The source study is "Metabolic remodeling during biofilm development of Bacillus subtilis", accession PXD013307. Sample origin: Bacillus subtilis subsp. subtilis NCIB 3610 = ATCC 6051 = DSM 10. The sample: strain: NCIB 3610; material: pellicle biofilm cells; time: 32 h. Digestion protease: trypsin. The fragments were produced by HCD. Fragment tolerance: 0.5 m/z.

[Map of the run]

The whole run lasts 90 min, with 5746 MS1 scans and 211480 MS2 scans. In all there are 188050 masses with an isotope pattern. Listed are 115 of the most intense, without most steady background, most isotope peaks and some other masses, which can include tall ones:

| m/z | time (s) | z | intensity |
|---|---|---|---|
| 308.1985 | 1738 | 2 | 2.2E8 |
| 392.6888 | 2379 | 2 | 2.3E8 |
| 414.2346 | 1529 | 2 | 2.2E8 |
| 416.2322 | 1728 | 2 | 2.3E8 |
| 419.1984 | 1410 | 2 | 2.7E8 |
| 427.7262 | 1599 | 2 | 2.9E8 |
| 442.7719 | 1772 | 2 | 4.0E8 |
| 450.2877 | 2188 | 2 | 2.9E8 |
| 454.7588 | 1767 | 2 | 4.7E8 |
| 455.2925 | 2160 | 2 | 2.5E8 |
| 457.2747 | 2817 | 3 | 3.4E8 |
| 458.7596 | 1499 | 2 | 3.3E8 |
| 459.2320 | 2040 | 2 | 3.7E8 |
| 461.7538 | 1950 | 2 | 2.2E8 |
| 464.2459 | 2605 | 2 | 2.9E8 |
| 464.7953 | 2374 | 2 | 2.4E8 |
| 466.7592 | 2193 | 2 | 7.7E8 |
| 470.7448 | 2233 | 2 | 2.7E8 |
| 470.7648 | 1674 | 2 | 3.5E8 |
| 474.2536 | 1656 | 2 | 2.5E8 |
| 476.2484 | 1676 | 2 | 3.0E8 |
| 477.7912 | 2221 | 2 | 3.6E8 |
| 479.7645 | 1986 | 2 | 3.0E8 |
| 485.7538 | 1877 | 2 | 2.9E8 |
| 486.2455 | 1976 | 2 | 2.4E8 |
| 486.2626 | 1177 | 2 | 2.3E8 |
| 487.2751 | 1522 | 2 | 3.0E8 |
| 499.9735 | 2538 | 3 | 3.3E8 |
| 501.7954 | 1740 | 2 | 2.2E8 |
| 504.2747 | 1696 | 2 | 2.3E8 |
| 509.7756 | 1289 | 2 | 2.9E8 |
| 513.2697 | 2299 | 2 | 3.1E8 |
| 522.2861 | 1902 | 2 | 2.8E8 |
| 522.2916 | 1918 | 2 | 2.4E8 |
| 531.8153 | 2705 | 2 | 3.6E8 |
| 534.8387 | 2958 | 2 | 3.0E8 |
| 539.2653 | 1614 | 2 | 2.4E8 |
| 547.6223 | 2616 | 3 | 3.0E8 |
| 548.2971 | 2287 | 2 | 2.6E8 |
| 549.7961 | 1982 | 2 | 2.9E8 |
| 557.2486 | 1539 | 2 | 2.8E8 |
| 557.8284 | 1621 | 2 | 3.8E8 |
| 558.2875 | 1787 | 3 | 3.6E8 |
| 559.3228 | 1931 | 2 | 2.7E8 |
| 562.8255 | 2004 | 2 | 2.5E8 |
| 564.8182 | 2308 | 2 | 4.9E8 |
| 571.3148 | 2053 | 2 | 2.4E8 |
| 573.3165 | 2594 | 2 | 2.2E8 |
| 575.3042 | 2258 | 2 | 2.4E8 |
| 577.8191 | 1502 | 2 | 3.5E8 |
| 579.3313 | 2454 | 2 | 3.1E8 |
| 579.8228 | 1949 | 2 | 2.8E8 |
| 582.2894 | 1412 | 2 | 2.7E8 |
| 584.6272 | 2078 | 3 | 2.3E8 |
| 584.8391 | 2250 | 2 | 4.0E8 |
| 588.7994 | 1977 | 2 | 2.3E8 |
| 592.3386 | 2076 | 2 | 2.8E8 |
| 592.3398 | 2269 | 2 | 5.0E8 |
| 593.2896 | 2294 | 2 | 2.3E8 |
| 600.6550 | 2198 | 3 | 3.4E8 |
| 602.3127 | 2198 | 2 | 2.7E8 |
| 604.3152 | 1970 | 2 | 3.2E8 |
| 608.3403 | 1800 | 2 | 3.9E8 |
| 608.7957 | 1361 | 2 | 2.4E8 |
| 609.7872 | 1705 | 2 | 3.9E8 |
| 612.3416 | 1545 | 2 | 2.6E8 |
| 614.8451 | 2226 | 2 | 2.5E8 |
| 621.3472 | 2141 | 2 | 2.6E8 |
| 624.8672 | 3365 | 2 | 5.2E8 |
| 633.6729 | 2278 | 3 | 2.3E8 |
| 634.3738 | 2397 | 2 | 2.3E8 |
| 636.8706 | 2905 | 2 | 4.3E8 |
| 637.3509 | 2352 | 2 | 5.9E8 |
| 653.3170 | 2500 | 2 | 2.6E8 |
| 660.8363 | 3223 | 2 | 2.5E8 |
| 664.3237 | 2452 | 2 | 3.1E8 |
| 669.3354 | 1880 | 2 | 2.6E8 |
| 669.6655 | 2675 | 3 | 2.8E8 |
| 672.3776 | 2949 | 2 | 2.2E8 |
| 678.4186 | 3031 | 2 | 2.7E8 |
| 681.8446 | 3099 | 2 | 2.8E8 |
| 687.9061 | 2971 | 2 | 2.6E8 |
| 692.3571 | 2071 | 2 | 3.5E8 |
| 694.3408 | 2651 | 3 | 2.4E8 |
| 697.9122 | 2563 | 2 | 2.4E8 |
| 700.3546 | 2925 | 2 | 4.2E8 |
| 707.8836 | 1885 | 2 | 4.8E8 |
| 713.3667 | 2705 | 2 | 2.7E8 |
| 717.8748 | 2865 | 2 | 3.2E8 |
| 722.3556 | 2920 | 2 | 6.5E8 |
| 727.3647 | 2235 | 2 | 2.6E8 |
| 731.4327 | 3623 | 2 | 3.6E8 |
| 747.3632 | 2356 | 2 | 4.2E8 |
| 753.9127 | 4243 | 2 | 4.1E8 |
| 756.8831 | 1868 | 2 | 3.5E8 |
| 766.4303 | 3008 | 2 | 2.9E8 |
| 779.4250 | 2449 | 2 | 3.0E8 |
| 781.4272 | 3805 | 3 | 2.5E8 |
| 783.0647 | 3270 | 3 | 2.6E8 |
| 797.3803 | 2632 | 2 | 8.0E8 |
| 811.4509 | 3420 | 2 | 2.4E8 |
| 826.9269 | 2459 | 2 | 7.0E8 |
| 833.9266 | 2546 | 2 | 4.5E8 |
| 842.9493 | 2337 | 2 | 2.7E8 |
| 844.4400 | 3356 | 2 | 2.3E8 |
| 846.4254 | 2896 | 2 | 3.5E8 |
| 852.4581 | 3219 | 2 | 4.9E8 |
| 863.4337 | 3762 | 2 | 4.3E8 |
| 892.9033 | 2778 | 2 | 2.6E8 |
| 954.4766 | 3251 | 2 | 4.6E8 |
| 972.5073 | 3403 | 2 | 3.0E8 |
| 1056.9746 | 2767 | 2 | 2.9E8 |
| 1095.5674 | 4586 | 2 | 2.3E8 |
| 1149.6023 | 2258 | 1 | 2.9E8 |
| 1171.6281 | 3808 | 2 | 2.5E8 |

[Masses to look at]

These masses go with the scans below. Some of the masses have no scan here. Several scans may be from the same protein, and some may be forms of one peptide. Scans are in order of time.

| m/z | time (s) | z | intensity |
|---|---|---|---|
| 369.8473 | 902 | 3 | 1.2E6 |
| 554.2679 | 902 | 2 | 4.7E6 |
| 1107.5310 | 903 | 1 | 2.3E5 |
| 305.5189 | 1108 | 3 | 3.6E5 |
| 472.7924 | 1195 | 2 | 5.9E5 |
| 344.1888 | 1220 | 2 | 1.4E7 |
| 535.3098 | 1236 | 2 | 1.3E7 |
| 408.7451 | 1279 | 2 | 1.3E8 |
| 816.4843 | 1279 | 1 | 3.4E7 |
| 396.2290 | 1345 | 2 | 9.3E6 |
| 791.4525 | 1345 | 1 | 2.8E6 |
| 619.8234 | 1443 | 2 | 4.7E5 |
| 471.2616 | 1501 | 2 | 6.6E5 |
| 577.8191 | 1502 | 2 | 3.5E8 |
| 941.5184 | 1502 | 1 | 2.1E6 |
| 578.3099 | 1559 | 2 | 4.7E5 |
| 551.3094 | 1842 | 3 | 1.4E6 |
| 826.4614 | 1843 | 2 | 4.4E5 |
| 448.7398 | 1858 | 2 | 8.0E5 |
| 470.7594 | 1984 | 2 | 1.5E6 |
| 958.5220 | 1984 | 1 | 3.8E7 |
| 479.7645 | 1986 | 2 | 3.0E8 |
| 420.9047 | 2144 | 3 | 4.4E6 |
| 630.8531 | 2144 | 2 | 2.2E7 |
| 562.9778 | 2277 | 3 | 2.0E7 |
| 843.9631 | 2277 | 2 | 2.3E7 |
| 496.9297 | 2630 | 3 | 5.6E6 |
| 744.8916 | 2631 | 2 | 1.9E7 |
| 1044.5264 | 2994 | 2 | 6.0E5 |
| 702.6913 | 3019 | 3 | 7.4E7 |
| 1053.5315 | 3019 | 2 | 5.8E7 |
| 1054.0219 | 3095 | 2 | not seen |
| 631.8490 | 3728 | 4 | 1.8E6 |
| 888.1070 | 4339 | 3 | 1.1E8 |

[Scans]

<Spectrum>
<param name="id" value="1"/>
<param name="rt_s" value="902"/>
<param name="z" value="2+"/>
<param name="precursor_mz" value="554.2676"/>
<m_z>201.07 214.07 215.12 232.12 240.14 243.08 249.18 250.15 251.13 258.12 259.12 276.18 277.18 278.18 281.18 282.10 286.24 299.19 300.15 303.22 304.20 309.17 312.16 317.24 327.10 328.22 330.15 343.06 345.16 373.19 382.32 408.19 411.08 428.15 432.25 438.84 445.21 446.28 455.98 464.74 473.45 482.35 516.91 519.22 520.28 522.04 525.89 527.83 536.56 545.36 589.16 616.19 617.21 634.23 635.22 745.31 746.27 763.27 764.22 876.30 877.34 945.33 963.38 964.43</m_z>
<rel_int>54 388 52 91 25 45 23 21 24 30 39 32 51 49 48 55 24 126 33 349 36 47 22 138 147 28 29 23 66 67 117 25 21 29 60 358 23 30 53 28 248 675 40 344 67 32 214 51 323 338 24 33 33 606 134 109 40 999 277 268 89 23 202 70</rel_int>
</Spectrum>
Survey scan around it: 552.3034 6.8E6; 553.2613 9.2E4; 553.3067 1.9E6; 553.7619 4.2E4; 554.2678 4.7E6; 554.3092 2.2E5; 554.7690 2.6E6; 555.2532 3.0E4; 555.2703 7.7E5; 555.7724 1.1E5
Match: GSSLEDSEKR, 99%
Labelled peaks: b3-H2O = 214.07 | b3 = 232.12 | y2 = 303.22 | b4-H2O = 327.10 | b4 = 345.16 | y6++ = 382.32 | y3 = 432.25 | y7++ = 438.84 | y8++ = 482.35 | y4 = 519.22 | y4 iso1 = 520.28 | y9++ = 525.89 | parent-H2O++ = 545.36 | b6 = 589.16 | y5-H2O = 616.19 | y5 = 634.23 | y5 iso1 = 635.22 | y6-H2O = 745.31 | y6 = 763.27 | y6 iso1 = 764.22 | y7 = 876.30 | y7 iso1 = 877.34 | y8-H2O = 945.33 | y8 = 963.38 | y8 iso1 = 964.43

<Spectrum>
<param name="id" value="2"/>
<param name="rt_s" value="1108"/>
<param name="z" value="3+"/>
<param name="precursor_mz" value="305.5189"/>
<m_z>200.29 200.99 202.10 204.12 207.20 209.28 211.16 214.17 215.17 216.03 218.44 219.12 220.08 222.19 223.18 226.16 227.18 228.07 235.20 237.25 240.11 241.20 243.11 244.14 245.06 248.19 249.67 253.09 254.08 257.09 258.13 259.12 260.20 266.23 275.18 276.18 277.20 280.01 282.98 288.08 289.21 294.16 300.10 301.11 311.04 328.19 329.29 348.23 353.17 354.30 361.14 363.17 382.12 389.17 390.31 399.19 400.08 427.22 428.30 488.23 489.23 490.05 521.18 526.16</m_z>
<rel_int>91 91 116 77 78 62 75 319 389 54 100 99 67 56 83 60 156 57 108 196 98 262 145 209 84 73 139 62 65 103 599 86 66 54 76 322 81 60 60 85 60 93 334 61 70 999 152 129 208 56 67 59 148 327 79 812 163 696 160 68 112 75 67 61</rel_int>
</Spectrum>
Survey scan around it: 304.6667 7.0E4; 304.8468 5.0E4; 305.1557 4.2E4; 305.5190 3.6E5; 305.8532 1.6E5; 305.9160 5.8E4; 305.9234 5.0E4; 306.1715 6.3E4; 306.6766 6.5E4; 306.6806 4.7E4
Match: GRNVVLEK, 95%
Labelled peaks: b2 or b4++ = 214.17 | y2 = 276.18 | y5++ = 294.16 | b3 = 328.19 | y3 = 389.17 | y3 iso1 = 390.31 | b4 = 427.22 | b4 iso1 = 428.30 | y4 = 488.23

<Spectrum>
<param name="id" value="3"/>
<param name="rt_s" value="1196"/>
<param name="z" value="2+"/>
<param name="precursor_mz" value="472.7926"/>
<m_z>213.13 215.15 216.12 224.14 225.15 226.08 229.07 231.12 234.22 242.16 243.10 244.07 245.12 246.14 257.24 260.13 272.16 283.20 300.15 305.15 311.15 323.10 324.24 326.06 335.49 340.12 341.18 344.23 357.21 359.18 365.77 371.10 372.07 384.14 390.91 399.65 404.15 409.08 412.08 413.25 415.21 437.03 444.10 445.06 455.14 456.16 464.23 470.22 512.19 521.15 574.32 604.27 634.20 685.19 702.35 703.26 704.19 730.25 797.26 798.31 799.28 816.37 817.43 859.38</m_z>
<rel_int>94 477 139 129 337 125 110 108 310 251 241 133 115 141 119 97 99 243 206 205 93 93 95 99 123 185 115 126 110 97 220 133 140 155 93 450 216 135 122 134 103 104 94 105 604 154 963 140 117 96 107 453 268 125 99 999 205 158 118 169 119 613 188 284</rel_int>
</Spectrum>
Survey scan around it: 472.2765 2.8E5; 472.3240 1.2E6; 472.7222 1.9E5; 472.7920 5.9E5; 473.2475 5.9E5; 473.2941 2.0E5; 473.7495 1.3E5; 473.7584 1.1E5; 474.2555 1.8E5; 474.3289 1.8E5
Match: KLVAEVASK, 98%
Labelled peaks: b2-H2O = 224.14 | b2-NH3 = 225.15 | y2 = 234.22 | b2 = 242.16 | y3 = 305.15 | b3-H2O = 323.10 | b3-NH3 = 324.24 | b3 = 341.18 | b8++ or y8-H2O++ = 399.65 | y4 = 404.15 | y6 = 604.27 | y7 = 703.26 | y7 iso1 = 704.19 | b8 = 798.31 | y8 = 816.37 | y8 iso1 = 817.43

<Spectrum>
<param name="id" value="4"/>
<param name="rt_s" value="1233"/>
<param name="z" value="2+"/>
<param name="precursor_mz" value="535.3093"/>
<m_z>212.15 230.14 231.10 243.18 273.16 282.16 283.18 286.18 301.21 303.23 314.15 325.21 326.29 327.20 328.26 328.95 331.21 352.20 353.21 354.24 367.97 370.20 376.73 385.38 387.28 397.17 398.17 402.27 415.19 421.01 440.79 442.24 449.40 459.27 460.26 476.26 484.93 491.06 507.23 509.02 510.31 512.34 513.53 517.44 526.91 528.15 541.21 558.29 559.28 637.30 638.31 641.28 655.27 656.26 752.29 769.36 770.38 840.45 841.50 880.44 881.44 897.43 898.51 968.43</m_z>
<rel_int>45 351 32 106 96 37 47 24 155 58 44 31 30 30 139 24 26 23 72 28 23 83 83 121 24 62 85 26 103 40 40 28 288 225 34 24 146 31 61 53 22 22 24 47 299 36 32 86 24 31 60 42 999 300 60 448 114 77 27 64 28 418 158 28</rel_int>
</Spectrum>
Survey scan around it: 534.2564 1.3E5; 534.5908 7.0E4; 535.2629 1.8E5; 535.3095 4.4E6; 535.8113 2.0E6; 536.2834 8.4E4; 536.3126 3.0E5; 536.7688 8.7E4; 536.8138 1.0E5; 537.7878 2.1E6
Match: TAGANPVGVRK, 99%
Labelled peaks: b3-H2O = 212.15 | b3 = 230.14 | a4 = 273.16 | b4-H2O = 283.18 | y2-NH3 = 286.18 | b4 = 301.21 | y2 = 303.23 | y6++ = 328.26 | y7++ = 385.38 | b5-H2O = 397.17 | b5-NH3 = 398.17 | y3 = 402.27 | b5 = 415.19 | y4-NH3 = 442.24 | y9++ = 449.40 | y4 = 459.27 | y4 iso1 = 460.26 | y10++ = 484.93 | b6 = 512.34 | y5-NH3 = 541.21 | y5 = 558.29 | y5 iso1 = 559.28 | y6-NH3 = 638.31 | y6 = 655.27 | y6 iso1 = 656.26 | y7 = 769.36 | y7 iso1 = 770.38 | y8 = 840.45 | y8 iso1 = 841.50 | y9-NH3 = 880.44 | y9-NH3 iso1 = 881.44 | y9 = 897.43 | y9 iso1 = 898.51 | y10 = 968.43

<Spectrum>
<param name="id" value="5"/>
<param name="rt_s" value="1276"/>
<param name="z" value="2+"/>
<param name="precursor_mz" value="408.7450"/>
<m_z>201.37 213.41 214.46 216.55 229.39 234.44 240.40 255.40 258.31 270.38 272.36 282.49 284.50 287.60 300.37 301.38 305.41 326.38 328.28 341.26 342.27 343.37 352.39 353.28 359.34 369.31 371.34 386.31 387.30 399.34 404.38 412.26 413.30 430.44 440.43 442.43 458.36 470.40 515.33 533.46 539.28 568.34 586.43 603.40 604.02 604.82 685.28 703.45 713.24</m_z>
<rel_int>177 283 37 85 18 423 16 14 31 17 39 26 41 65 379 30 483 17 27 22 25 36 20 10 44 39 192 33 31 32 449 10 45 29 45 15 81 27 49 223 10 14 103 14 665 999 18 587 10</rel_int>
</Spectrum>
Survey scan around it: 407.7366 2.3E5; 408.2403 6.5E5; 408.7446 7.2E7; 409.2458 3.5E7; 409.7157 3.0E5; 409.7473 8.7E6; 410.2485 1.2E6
Against scan 3, this peptide measures about 128.10 Da lighter. Recurring here: that scan's y2, y3, y4 and y7. Moved by the same mass: that scan's b3 to 213.41 (b2 here).
Match: LVAEVASK, 99%
Labelled peaks: b2 = 213.41 | y2 = 234.44 | b3 = 284.50 | y3 = 305.41 | y7++ = 352.39 | y4 = 404.38 | b4 = 413.30 | y5 = 533.46 | y6-H2O = 586.43 | y6 = 604.82 | y7 = 703.45

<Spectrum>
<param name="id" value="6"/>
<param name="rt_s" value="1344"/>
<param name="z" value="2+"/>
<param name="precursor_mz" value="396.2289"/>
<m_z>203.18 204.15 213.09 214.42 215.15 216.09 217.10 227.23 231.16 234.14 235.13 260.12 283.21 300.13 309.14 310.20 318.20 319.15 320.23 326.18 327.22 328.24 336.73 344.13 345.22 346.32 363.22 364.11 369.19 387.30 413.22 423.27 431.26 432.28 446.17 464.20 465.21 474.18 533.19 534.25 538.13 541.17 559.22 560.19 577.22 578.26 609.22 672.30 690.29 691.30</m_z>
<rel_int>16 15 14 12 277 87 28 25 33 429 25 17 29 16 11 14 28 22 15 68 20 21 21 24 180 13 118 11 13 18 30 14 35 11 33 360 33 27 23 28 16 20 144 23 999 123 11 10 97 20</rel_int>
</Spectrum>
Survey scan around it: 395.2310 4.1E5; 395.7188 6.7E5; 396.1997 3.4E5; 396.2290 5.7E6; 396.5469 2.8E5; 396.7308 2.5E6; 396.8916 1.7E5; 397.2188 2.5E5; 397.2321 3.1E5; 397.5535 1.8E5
Match: TLLTESK, 99%
Labelled peaks: b2 = 215.15 | y2 = 234.14 | b3 = 328.24 | y3-H2O = 345.22 | y3 = 363.22 | y3 iso1 = 364.11 | y4-H2O = 446.17 | y4 = 464.20 | y4 iso1 = 465.21 | y5-H2O = 559.22 | y5 = 577.22 | y5 iso1 = 578.26 | y6 = 690.29 | y6 iso1 = 691.30

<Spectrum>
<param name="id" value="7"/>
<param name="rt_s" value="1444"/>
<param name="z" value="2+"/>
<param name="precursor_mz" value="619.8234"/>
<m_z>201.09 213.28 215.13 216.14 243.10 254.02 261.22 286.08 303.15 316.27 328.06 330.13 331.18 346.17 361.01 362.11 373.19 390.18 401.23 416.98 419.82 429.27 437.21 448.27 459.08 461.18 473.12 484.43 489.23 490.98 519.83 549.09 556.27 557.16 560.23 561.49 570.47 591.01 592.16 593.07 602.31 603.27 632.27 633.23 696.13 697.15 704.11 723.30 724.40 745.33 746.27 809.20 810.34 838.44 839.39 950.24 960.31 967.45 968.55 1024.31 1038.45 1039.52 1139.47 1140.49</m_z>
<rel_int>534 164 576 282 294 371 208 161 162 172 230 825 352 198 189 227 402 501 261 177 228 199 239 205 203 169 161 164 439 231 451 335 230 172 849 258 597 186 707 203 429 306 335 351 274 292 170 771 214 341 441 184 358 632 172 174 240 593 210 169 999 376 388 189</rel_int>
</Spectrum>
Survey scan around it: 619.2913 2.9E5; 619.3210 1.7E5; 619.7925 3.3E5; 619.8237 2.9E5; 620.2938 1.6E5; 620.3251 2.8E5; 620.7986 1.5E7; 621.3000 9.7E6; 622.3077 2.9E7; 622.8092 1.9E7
Match: VTAEDYAVSKR, 99%
Labelled peaks: b2 = 201.09 | b3-H2O = 254.02 | y2-NH3 = 286.08 | y2 = 303.15 | y6++ = 362.11 | a4 or y3-NH3 = 373.19 | y3 = 390.18 | b4 = 401.23 | y7++ = 419.82 | y8++ = 484.43 | y4 = 489.23 | y9++ = 519.83 | y5 = 560.23 | y10++ = 570.47 | y6 = 723.30 | y6 iso1 = 724.40 | y7 = 838.44 | y7 iso1 = 839.39 | y8 = 967.45 | y8 iso1 = 968.55 | y9 = 1038.45 | y9 iso1 = 1039.52 | y10 = 1139.47 | y10 iso1 = 1140.49

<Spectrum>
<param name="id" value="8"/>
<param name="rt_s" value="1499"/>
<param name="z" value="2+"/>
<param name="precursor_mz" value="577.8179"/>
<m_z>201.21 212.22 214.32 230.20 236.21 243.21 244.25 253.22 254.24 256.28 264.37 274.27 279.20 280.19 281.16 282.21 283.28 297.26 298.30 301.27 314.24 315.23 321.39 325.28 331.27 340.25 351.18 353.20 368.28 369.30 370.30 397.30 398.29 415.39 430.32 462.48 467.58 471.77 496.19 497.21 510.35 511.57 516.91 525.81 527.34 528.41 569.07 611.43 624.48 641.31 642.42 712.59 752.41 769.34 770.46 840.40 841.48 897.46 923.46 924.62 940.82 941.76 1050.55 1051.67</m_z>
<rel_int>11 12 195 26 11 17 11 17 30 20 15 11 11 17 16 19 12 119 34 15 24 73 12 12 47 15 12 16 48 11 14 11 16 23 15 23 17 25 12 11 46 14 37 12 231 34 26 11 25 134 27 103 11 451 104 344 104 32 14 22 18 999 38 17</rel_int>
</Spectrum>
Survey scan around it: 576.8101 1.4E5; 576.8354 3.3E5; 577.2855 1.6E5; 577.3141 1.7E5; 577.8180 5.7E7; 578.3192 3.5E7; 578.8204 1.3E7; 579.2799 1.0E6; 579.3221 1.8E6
Match: NVTAGANPVGVR, 99%
Labelled peaks: b2 = 214.32 | y2-H2O = 256.28 | b3-H2O = 297.26 | y3-NH3 = 314.24 | b3 = 315.23 | y3 = 331.27 | b4-H2O = 368.28 | a5 = 415.39 | y10-H2O++ = 462.48 | y5-NH3 = 510.35 | y5 = 527.34 | y5 iso1 = 528.41 | parent-H2O++ = 569.07 | y6-NH3 = 624.48 | y6 = 641.31 | y6 iso1 = 642.42 | y7 = 712.59 | y8 = 769.34 | y8 iso1 = 770.46 | y9 = 840.40 | y9 iso1 = 841.48 | y10-NH3 = 924.62 | y10 = 941.76

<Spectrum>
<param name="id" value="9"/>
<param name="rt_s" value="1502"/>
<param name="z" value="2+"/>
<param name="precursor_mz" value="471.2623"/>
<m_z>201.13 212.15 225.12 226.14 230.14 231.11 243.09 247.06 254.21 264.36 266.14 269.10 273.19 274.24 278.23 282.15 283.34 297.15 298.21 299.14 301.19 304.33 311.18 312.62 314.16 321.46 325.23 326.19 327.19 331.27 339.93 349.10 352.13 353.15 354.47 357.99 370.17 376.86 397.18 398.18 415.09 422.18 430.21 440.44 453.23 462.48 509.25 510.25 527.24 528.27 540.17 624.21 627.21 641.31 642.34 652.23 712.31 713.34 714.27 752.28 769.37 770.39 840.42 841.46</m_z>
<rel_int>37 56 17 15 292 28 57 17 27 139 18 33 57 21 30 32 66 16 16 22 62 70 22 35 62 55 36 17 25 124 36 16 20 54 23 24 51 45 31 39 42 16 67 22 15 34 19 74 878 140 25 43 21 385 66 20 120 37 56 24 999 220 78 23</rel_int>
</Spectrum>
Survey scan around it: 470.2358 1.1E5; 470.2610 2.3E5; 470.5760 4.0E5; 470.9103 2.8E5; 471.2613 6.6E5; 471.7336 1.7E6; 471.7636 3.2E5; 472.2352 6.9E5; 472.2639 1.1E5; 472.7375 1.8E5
Relative to scan 4, the neutral mass is about 128.09 Da lighter. Shared peaks include scan 4's b3, b4 and b5. Moved by the same mass, divided by the ion's charge: scan 4's y4 to 331.27 (y3 here), y5 to 430.21 (y4 here), y6 to 527.24 (y5 here), y6++ to 264.36 (y5++ here), y7 to 641.31 (y6 here).
Match: TAGANPVGVR, 99%
Labelled peaks: b3 = 230.14 | y5++ = 264.36 | a4 = 273.19 | b4 = 301.19 | y3-NH3 = 314.16 | y3 = 331.27 | b5-H2O = 397.18 | b5-NH3 = 398.18 | b5 = 415.09 | y4 = 430.21 | y5-NH3 = 510.25 | y5 = 527.24 | y5 iso1 = 528.27 | y6 = 641.31 | y6 iso1 = 642.34 | y7 = 712.31 | y7 iso1 = 713.34 | y8 = 769.37 | y8 iso1 = 770.39 | y9 = 840.42 | y9 iso1 = 841.46

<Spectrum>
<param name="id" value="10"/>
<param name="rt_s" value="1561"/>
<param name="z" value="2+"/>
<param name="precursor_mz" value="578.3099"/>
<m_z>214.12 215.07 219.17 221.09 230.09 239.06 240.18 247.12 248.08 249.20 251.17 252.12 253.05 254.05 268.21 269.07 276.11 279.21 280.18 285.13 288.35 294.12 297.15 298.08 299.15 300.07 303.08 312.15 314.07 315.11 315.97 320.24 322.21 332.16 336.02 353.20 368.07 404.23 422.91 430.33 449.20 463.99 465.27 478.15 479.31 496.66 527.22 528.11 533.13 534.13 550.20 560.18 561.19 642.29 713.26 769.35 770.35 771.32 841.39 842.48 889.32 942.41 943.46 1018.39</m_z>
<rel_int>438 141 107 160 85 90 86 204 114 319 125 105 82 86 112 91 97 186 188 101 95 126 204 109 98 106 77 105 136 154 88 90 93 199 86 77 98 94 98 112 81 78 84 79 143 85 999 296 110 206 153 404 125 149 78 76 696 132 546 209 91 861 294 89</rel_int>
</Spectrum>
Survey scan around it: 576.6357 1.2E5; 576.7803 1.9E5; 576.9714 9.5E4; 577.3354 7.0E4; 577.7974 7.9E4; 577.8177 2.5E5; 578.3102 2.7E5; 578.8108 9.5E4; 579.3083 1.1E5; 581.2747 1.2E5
Compared with scan 8, this peptide measures about 0.98 Da heavier. Shared peaks include that scan's b2, b3 and y5.
Match: NVTAGAN[Deamidated]PVGVR, 98%
Labelled peaks: b2 = 214.12 | b3-H2O = 297.15 | b3 = 315.11 | b4-H2O = 368.07 | y4 = 430.33 | y5 = 527.22 | y5 iso1 = 528.11 | y6 = 642.29 | y7 = 713.26 | y8 = 770.35 | y8 iso1 = 771.32 | y9 = 841.39 | y9 iso1 = 842.48 | y10 = 942.41 | y10 iso1 = 943.46

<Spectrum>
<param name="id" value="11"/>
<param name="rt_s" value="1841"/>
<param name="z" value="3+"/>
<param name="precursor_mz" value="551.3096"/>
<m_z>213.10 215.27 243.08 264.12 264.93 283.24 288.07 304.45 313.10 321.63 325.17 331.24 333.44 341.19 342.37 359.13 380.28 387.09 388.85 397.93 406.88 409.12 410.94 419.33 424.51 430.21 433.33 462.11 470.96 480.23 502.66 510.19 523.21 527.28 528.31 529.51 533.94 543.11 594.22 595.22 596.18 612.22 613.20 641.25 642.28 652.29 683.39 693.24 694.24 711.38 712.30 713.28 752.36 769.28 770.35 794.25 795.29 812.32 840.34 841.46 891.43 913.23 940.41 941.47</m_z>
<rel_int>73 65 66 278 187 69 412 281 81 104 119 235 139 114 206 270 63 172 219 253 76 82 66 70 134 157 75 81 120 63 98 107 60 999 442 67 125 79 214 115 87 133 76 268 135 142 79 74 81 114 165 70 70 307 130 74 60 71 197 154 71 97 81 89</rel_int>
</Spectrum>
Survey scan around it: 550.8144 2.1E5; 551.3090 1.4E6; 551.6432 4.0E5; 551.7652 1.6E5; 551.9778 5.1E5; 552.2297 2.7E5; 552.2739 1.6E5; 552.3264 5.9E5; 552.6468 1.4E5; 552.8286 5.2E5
Against scan 8, the neutral mass is about 497.29 Da heavier. The peaks in common include scan 8's y3, y5, y6, y7, y8, y9 and y10. Shifted by that mass: that scan's b2 to 711.38 (b6 here), b3 to 812.32 (b7 here).
Match: EGLK[Butyryl]NVTAGANPVGVR, 85% or something else, 15%
Labelled peaks: y5++ = 264.12 | y3-H2O = 313.10 | y3 = 331.24 | b7++ = 406.88 | y4 = 430.21 | b8-H2O++ = 433.33 | b9++ or y10++ = 470.96 | b4-H2O = 480.23 | y5-NH3 = 510.19 | y5 = 527.28 | y5 iso1 = 528.31 | b5-H2O = 594.22 | b5 = 612.22 | y6 = 641.25 | y6 iso1 = 642.28 | b13-H2O++ = 652.29 | b6-H2O = 693.24 | b6-NH3 or y7-H2O = 694.24 | b6 = 711.38 | y7 = 712.30 | y7 iso1 = 713.28 | y8 = 769.28 | y8 iso1 = 770.35 | b7-H2O = 794.25 | b7 = 812.32 | y9 = 840.34 | b9 = 940.41 | y10 = 941.47

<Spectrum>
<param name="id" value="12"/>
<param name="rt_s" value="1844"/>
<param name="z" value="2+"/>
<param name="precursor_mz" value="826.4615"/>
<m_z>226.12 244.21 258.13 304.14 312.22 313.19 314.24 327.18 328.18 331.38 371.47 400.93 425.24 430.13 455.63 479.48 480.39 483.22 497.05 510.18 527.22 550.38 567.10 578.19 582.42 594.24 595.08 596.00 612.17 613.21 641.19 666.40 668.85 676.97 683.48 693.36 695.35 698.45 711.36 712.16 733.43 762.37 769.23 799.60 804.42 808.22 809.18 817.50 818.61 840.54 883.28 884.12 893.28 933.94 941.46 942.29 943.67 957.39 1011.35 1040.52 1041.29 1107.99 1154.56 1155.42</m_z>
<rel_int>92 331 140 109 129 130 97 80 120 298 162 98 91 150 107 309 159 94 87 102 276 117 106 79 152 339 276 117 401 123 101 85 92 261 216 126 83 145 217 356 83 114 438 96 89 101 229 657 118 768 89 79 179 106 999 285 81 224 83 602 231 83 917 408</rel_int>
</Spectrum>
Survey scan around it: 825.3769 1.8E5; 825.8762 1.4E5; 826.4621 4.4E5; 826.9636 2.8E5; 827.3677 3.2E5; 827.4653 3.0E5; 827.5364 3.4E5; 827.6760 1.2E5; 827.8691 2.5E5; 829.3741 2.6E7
The same neutral mass as scan 11, at another charge and at about the same time. Shared peaks include scan 11's y3, y4, y5, y6, y7, y8, y9 and y10.
Match: EGLK[Butyryl]NVTAGANPVGVR, 90%
Labelled peaks: y3-H2O = 313.19 | y3 = 331.38 | y4 = 430.13 | y5-NH3 = 510.18 | y5 = 527.22 | y12++ = 578.19 | b5-H2O = 594.24 | b5 = 612.17 | b5 iso1 = 613.21 | y6 = 641.19 | y13++ = 676.97 | a6 = 683.48 | b6-H2O = 693.36 | y7-NH3 = 695.35 | b6 = 711.36 | y7 = 712.16 | y14++ = 733.43 | y8 = 769.23 | parent-H2O++ = 817.50 | y9 = 840.54 | b8 = 883.28 | y10 = 941.46 | y10 iso1 = 942.29 | b10 = 1011.35 | y11 = 1040.52 | y12 = 1154.56 | y12 iso1 = 1155.42

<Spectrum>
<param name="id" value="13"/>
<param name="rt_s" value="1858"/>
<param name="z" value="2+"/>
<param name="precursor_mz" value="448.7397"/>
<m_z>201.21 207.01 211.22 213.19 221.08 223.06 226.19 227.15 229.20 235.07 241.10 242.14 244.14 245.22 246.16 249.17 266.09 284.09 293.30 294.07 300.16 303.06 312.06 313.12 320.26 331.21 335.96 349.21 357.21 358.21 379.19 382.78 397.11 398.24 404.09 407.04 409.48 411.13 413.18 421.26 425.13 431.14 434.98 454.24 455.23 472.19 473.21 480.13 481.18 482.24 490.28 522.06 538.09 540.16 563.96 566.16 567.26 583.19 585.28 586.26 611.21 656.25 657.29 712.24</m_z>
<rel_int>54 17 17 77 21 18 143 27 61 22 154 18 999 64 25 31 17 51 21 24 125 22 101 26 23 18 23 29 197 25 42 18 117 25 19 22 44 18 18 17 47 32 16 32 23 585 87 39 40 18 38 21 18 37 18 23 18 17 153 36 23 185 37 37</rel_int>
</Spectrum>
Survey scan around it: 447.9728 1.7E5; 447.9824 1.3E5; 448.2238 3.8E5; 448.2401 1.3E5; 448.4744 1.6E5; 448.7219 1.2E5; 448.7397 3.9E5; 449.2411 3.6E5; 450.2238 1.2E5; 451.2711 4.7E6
Match: E[Dehydrated]EAIDLPK, 45% or EE[Dehydrated]AIDLPK, 45%
The site of the modification is ambiguous.
Labelled peaks, taking the likeliest candidate: y2-H2O = 226.19 | b2 = 241.10 | y2 = 244.14 | a3 = 284.09 | b3-H2O = 294.07 | b3 = 312.06 | y3 = 357.21 | y3 iso1 = 358.21 | a4 = 397.11 | b4-H2O = 407.04 | b4 = 425.13 | y4-H2O = 454.24 | y4 = 472.19 | y4 iso1 = 473.21 | b5-H2O = 522.06 | b5 = 540.16 | y5 = 585.28 | y5 iso1 = 586.26 | y6 = 656.25 | y6 iso1 = 657.29

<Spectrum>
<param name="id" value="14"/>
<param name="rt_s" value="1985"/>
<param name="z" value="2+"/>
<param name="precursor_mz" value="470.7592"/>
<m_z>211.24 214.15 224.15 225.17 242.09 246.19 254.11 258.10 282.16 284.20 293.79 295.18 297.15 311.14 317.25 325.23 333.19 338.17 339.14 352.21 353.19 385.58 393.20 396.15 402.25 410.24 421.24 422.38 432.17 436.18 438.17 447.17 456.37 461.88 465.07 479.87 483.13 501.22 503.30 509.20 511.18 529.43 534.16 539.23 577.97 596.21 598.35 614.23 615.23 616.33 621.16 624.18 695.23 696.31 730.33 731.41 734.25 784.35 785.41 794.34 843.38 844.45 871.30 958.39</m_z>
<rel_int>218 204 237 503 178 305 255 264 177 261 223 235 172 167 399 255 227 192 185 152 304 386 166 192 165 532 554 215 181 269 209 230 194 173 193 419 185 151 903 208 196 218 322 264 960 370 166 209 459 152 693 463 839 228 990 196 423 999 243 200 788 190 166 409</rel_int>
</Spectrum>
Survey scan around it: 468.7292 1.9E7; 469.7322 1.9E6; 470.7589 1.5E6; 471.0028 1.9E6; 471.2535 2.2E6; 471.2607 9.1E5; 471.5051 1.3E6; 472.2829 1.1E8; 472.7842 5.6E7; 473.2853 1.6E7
Match: GVD[Dehydrated]ALADAVK, 90%
Labelled peaks: y2 = 246.19 | b3 = 254.11 | a4 = 297.15 | y3 = 317.25 | b4 = 325.23 | y4 = 432.17 | b5 = 438.17 | parent-H2O++ = 461.88 | y5 = 503.30 | b6 = 509.20 | y6-H2O = 598.35 | b7 = 624.18 | b8 = 695.23 | b8 iso1 = 696.31 | y8 = 784.35 | y8 iso1 = 785.41 | b9 = 794.34

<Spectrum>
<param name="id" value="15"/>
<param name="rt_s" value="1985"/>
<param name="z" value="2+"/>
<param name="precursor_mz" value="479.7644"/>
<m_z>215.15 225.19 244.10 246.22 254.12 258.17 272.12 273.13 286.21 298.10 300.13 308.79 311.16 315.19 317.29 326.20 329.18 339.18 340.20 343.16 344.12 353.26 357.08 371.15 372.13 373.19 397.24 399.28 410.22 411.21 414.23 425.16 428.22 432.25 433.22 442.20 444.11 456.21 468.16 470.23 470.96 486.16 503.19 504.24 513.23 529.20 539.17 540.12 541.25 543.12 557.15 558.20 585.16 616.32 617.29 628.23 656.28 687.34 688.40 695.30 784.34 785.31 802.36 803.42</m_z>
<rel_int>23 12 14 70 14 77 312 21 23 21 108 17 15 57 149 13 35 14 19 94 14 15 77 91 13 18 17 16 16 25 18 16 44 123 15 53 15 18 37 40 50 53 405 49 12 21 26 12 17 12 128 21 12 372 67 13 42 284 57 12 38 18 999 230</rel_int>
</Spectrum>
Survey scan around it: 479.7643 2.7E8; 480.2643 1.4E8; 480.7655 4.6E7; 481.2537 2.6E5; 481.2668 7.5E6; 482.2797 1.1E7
Relative to scan 14, the neutral mass is about 18.01 Da heavier. Shared peaks include scan 14's y2, y3, y4 and y5. Moved by the same mass: scan 14's b3 to 272.12, b4 to 343.16, y8 to 802.36.
Match: GVDALADAVK, 99%
Labelled peaks: y2 = 246.22 | b3 = 272.12 | a4 = 315.19 | y3 = 317.29 | b4 = 343.16 | a5 = 428.22 | y4 = 432.25 | y4 iso1 = 433.22 | y5-NH3 = 486.16 | y5 = 503.19 | y5 iso1 = 504.24 | y6 = 616.32 | y6 iso1 = 617.29 | y7 = 687.34 | y7 iso1 = 688.40 | y8 = 802.36 | y8 iso1 = 803.42

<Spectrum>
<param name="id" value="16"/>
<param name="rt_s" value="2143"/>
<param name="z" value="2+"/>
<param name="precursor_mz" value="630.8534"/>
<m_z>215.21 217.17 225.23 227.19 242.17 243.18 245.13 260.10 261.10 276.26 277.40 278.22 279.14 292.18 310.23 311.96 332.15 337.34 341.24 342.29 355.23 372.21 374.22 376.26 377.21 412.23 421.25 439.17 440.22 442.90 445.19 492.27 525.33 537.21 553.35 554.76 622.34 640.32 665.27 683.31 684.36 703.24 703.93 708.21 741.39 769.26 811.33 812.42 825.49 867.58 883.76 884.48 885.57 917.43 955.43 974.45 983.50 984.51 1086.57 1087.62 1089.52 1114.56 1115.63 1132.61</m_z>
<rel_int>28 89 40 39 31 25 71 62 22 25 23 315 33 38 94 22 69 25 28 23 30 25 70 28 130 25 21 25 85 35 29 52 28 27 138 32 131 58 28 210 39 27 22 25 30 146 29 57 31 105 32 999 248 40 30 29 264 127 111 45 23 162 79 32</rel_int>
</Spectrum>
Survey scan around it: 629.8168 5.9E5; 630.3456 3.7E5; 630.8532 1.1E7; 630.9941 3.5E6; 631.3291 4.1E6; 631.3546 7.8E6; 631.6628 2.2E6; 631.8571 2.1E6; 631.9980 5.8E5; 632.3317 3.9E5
Match: RLAVLSEDVMK, 99%
Labelled peaks: a2 = 242.17 | y2-H2O = 260.10 | y2 = 278.22 | b3 = 341.24 | y3 = 377.21 | a4 = 412.23 | b4 = 440.22 | y4 = 492.27 | a5 = 525.33 | b5 = 553.35 | b6 = 640.32 | y6 = 708.21 | a7 = 741.39 | b8 = 884.48 | b8 iso1 = 885.57 | y9-NH3 = 974.45 | b9 = 983.50 | b9 iso1 = 984.51 | y10-H2O or a10 = 1086.57 | b10 = 1114.56 | b10 iso1 = 1115.63

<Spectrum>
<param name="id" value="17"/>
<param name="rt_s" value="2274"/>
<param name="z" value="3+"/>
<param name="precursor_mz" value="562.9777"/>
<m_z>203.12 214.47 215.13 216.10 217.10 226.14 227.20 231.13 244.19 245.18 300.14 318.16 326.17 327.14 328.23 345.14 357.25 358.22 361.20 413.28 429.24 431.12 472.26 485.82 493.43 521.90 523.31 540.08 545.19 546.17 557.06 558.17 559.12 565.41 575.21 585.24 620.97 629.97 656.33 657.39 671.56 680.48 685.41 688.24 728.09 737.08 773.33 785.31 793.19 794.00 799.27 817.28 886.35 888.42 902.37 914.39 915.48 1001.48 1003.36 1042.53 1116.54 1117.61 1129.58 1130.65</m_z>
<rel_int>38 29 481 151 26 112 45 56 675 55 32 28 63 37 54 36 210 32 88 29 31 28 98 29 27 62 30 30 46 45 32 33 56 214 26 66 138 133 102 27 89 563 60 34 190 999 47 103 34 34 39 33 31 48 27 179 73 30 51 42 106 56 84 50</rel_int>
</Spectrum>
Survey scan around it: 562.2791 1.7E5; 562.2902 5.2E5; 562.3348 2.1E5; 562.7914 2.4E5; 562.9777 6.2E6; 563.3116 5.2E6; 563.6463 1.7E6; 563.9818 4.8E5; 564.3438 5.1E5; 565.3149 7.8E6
Compared with scan 6, this peptide measures about 895.47 Da heavier. The peaks in common include scan 6's b2 and b3. Moved by the same mass: scan 6's y2 to 1129.58 (y10 here).
Match: TLLTESKEEAIDLPK, 99%
Labelled peaks: b2 = 215.13 | y2-H2O = 226.14 | y2 = 244.19 | a3 = 300.14 | b3 = 328.23 | y3 = 357.25 | y3 iso1 = 358.22 | b4 = 429.24 | y4 = 472.26 | y9++ = 521.90 | y10++ = 565.41 | y5 = 585.24 | y11-H2O++ = 620.97 | y11++ = 629.97 | y6 = 656.33 | y6 iso1 = 657.39 | y12-H2O++ = 671.56 | y12++ = 680.48 | y13-H2O++ = 728.09 | y13++ = 737.08 | b7 = 773.33 | y7 = 785.31 | b8 = 902.37 | y8 = 914.39 | y8 iso1 = 915.48 | y9 = 1042.53 | y10 = 1129.58 | y10 iso1 = 1130.65

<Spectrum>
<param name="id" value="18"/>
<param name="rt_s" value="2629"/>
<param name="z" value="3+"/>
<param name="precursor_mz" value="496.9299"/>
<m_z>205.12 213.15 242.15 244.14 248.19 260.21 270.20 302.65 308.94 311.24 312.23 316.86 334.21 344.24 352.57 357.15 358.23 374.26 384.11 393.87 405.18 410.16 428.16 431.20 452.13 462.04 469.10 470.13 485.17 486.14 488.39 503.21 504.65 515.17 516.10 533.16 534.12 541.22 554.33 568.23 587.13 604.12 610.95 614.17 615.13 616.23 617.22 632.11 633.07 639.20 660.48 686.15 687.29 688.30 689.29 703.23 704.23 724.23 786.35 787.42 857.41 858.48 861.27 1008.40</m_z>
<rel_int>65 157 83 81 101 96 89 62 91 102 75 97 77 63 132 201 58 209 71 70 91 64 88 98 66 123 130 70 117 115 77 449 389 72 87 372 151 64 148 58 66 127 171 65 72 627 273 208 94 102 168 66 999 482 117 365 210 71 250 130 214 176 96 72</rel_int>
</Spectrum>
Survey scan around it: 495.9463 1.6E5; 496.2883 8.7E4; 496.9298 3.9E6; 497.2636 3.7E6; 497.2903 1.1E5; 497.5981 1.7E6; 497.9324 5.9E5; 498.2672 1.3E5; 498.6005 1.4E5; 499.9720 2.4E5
Match: GM[Oxidation]EQAVAVAIENLK, 99%
Labelled peaks: y2 = 260.21 | y6++ = 344.24 | b7++ = 352.57 | y3-NH3 = 357.15 | y3-NH3 iso1 = 358.23 | y3 = 374.26 | y7++ = 393.87 | b9-H2O++ = 428.16 | b4 = 462.04 | y4 = 503.21 | b5-H2O = 515.17 | b5-NH3 = 516.10 | b5 = 533.16 | b5 iso1 = 534.12 | b6-H2O = 614.17 | y5 = 616.23 | y5 iso1 = 617.22 | b6 = 632.11 | b6 iso1 = 633.07 | b7-NH3 = 686.15 | y6 = 687.29 | y6 iso1 = 688.30 | b7 = 703.23 | b7 iso1 = 704.23 | y7 = 786.35 | y7 iso1 = 787.42 | y8 = 857.41

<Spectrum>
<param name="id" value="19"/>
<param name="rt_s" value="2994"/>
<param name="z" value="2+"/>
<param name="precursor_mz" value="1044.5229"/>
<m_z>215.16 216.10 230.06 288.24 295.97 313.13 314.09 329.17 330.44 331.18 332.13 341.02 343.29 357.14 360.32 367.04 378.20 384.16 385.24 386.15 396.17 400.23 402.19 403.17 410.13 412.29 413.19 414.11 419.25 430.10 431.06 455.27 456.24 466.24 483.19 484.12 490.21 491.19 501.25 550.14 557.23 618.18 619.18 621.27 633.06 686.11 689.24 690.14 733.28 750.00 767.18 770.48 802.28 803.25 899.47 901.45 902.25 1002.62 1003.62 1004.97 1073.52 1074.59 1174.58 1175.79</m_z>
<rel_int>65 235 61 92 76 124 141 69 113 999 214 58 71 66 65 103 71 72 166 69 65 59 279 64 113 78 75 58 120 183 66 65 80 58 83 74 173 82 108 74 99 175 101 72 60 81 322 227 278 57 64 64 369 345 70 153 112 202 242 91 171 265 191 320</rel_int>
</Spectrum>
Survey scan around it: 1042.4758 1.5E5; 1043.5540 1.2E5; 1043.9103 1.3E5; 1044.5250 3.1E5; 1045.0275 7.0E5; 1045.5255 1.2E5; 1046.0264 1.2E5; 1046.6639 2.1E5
Match: no confident match

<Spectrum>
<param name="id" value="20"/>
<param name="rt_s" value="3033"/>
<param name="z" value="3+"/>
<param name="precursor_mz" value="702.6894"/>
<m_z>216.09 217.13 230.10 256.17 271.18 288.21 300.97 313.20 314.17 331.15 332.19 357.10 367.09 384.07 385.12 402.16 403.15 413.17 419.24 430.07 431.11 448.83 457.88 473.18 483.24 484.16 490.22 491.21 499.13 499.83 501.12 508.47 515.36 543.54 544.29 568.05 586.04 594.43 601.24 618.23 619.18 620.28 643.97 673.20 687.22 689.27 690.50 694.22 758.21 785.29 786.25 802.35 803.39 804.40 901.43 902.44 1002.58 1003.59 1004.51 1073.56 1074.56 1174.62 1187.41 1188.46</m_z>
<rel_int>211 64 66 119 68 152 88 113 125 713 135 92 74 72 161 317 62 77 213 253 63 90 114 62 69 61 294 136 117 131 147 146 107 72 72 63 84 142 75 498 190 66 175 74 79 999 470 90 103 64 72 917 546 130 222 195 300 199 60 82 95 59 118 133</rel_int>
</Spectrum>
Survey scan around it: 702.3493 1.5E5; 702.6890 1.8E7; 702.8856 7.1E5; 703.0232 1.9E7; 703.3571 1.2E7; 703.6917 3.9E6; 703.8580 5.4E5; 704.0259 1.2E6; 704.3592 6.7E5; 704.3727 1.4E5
Match: TNDVAGDGTTTATVLAQAMIR, 99%
Labelled peaks: b2 = 216.09 | y2-NH3 = 271.18 | y2 = 288.21 | b3 = 331.15 | b4-NH3 = 413.17 | y3 = 419.24 | b4 = 430.07 | b4 iso1 = 431.11 | b5-H2O = 483.24 | y4 = 490.22 | b5 = 501.12 | b13-H2O++ = 594.43 | y5-NH3 = 601.24 | y5 = 618.23 | y5 iso1 = 619.18 | b14-H2O++ = 643.97 | b7 = 673.20 | y6 = 689.27 | y7-NH3 = 785.29 | y7 = 802.35 | y8 = 901.43 | y9 = 1002.58 | y9 iso1 = 1003.59 | y10 = 1073.56 | y11 = 1174.62 | b13-H2O = 1187.41 | b13-NH3 = 1188.46

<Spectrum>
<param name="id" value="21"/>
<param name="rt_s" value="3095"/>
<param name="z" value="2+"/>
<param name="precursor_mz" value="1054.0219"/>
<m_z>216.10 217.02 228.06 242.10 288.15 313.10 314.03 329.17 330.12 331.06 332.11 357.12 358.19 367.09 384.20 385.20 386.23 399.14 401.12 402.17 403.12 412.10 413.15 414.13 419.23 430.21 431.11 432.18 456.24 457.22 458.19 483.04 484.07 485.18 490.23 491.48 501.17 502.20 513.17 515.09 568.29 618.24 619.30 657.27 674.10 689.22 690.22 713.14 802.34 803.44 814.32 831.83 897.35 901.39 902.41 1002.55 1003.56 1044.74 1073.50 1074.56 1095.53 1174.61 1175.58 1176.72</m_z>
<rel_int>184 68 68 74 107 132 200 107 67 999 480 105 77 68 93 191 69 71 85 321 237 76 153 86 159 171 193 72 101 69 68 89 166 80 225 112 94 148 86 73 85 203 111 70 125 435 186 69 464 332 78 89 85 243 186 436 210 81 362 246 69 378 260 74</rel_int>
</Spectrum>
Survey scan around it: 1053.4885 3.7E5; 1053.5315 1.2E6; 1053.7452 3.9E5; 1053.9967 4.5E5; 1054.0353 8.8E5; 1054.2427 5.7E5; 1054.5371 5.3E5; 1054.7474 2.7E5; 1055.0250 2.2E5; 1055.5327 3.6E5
Compared with scan 20, this peptide measures about 0.98 Da heavier. The peaks in common include scan 20's y4, y5, y6, y7, y8, y9, y10 and y11.
Match: TN[Deamidated]DVAGDGTTTATVLAQAMIR, 90%
Labelled peaks: b2 = 217.02 | y2 = 288.15 | b3-H2O = 314.03 | y3-H2O = 401.12 | y3-NH3 = 402.17 | b4-H2O = 413.15 | y3 = 419.23 | b4 = 431.11 | b4 iso1 = 432.18 | b5-H2O = 484.07 | y4 = 490.23 | b5 = 502.20 | y5 = 618.24 | b7-NH3 = 657.27 | b7 = 674.10 | y6 = 689.22 | y6 iso1 = 690.22 | b8-H2O = 713.14 | y7 = 802.34 | b9-H2O = 814.32 | y8 = 901.39 | y9 = 1002.55 | y10 = 1073.50 | y10 iso1 = 1074.56 | y11 = 1174.61 | y11 iso1 = 1175.58

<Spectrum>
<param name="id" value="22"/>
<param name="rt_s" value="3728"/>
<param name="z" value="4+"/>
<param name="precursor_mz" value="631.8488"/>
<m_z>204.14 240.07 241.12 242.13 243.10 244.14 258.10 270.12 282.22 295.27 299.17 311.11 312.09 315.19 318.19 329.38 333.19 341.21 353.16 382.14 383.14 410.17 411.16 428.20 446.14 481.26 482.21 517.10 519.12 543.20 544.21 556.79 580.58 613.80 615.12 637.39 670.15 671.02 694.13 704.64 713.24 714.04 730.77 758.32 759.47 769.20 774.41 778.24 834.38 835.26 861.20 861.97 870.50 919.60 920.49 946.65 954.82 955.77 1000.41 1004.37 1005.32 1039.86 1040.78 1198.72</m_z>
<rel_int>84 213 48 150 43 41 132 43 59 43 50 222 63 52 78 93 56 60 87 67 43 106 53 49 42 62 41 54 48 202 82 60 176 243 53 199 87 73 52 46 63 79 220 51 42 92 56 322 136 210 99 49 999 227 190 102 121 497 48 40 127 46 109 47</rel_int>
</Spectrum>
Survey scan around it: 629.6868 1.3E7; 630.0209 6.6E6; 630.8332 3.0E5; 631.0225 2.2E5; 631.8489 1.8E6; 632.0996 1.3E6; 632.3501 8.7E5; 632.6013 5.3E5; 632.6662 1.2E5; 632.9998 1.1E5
Match: GMEQAVAVAIENLK[Butyryl]EISKPIEGK, 70% or GMEQAVAVAIENLKEISK[Butyryl]PIEGK, 10% or something else, 20%
The site of the modification is ambiguous.
Labelled peaks, taking the likeliest candidate: y2 = 204.14 | y3-H2O = 315.19 | b3 = 318.19 | y3 = 333.19 | b5 = 517.10 | y5 = 543.20 | y5 iso1 = 544.21 | y15+++ = 580.58 | y16+++ = 613.80 | y17+++ = 637.39 | y18+++ or b7-NH3 = 670.15 | y13++ = 778.24 | y14++ = 834.38 | y15-H2O++ = 861.20 | y15++ = 870.50 | y16++ = 919.60 | y17++ = 954.82 | y10 = 1198.72

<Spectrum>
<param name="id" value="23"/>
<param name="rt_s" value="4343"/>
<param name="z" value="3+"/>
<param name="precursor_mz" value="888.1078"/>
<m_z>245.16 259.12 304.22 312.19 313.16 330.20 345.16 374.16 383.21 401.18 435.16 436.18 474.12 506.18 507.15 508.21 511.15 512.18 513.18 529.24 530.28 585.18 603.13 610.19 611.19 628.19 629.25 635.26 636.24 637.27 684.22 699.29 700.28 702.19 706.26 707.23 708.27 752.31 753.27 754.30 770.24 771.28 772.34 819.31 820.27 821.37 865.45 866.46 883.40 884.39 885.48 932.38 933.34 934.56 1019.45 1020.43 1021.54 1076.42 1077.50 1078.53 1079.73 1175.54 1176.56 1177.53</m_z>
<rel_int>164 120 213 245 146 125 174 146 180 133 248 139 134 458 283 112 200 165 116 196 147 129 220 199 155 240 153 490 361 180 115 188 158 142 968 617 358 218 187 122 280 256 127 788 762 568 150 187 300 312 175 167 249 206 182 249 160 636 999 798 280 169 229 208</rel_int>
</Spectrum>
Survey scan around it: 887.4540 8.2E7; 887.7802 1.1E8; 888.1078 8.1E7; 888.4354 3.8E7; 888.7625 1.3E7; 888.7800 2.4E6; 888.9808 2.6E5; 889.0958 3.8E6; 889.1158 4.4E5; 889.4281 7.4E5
Match: ESIAQVAAISAADEEVGSLVAEAM[Oxidation]ER, 90%
Labelled peaks: y2 = 304.22 | b3 = 330.20 | b4-H2O = 383.21 | b4 = 401.18 | b5-H2O or y9++ = 511.15 | b5 = 529.24 | b6-H2O = 610.19 | b6 = 628.19 | b7 = 699.29 | b8-H2O = 752.31 | b8 = 770.24 | b9-NH3 = 866.46 | b9 = 883.40

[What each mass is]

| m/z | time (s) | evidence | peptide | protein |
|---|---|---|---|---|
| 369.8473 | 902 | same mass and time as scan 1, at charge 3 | GSSLEDSEKR | pgcA |
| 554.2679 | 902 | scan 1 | GSSLEDSEKR | pgcA |
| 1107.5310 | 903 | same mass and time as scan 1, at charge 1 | GSSLEDSEKR | pgcA |
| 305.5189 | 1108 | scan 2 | GRNVVLEK | groEL |
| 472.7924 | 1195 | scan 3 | KLVAEVASK | groEL |
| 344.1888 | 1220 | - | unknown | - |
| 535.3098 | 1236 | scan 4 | TAGANPVGVRK | groEL |
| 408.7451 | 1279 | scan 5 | LVAEVASK | groEL |
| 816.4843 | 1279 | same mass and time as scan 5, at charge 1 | LVAEVASK | groEL |
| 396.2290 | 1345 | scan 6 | TLLTESK | pgcA |
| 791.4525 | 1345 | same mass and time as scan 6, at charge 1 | TLLTESK | pgcA |
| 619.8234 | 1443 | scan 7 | VTAEDYAVSKR | pgcA |
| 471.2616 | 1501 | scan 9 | TAGANPVGVR | groEL |
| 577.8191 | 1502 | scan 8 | NVTAGANPVGVR | groEL |
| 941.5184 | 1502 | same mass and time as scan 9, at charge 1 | TAGANPVGVR | groEL |
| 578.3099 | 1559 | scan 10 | NVTAGAN[Deamidated]PVGVR | groEL |
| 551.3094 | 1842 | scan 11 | EGLK[Butyryl]NVTAGANPVGVR | groEL |
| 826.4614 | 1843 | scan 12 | EGLK[Butyryl]NVTAGANPVGVR | groEL |
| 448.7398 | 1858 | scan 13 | E[Dehydrated]EAIDLPK (site uncertain) | pgcA |
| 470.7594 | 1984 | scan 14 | GVD[Dehydrated]ALADAVK | groEL |
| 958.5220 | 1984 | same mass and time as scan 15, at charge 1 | GVDALADAVK | groEL |
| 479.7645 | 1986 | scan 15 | GVDALADAVK | groEL |
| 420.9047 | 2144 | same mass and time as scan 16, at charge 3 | RLAVLSEDVMK | pgcA |
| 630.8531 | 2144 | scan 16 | RLAVLSEDVMK | pgcA |
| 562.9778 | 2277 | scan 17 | TLLTESKEEAIDLPK | pgcA |
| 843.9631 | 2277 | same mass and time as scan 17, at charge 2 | TLLTESKEEAIDLPK | pgcA |
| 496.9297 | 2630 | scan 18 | GM[Oxidation]EQAVAVAIENLK | groEL |
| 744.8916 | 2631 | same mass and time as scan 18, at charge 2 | GM[Oxidation]EQAVAVAIENLK | groEL |
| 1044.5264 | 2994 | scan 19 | unknown | - |
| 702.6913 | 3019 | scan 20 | TNDVAGDGTTTATVLAQAMIR | groEL |
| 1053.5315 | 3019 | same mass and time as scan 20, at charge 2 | TNDVAGDGTTTATVLAQAMIR | groEL |
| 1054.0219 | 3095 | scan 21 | TN[Deamidated]DVAGDGTTTATVLAQAMIR | groEL |
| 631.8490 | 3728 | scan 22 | GMEQAVAVAIENLK[Butyryl]EISKPIEGK (site uncertain) | groEL |
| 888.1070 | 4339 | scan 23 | ESIAQVAAISAADEEVGSLVAEAM[Oxidation]ER | a variant or close relative of groEL |

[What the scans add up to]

- Scans 1, 6, 7, 13, 16 and 17: 6 peptides of Phosphoglucomutase (pgcA, P18159). These scans cover residues 493-518 and 551-570 of its 581 residues.
- Scans 2, 3, 4, 5, 8, 9, 10, 11, 12, 14, 15, 18, 20, 21, 22 and 23: 12 peptides of Chaperonin GroEL (groEL, P28598) or of its close relatives.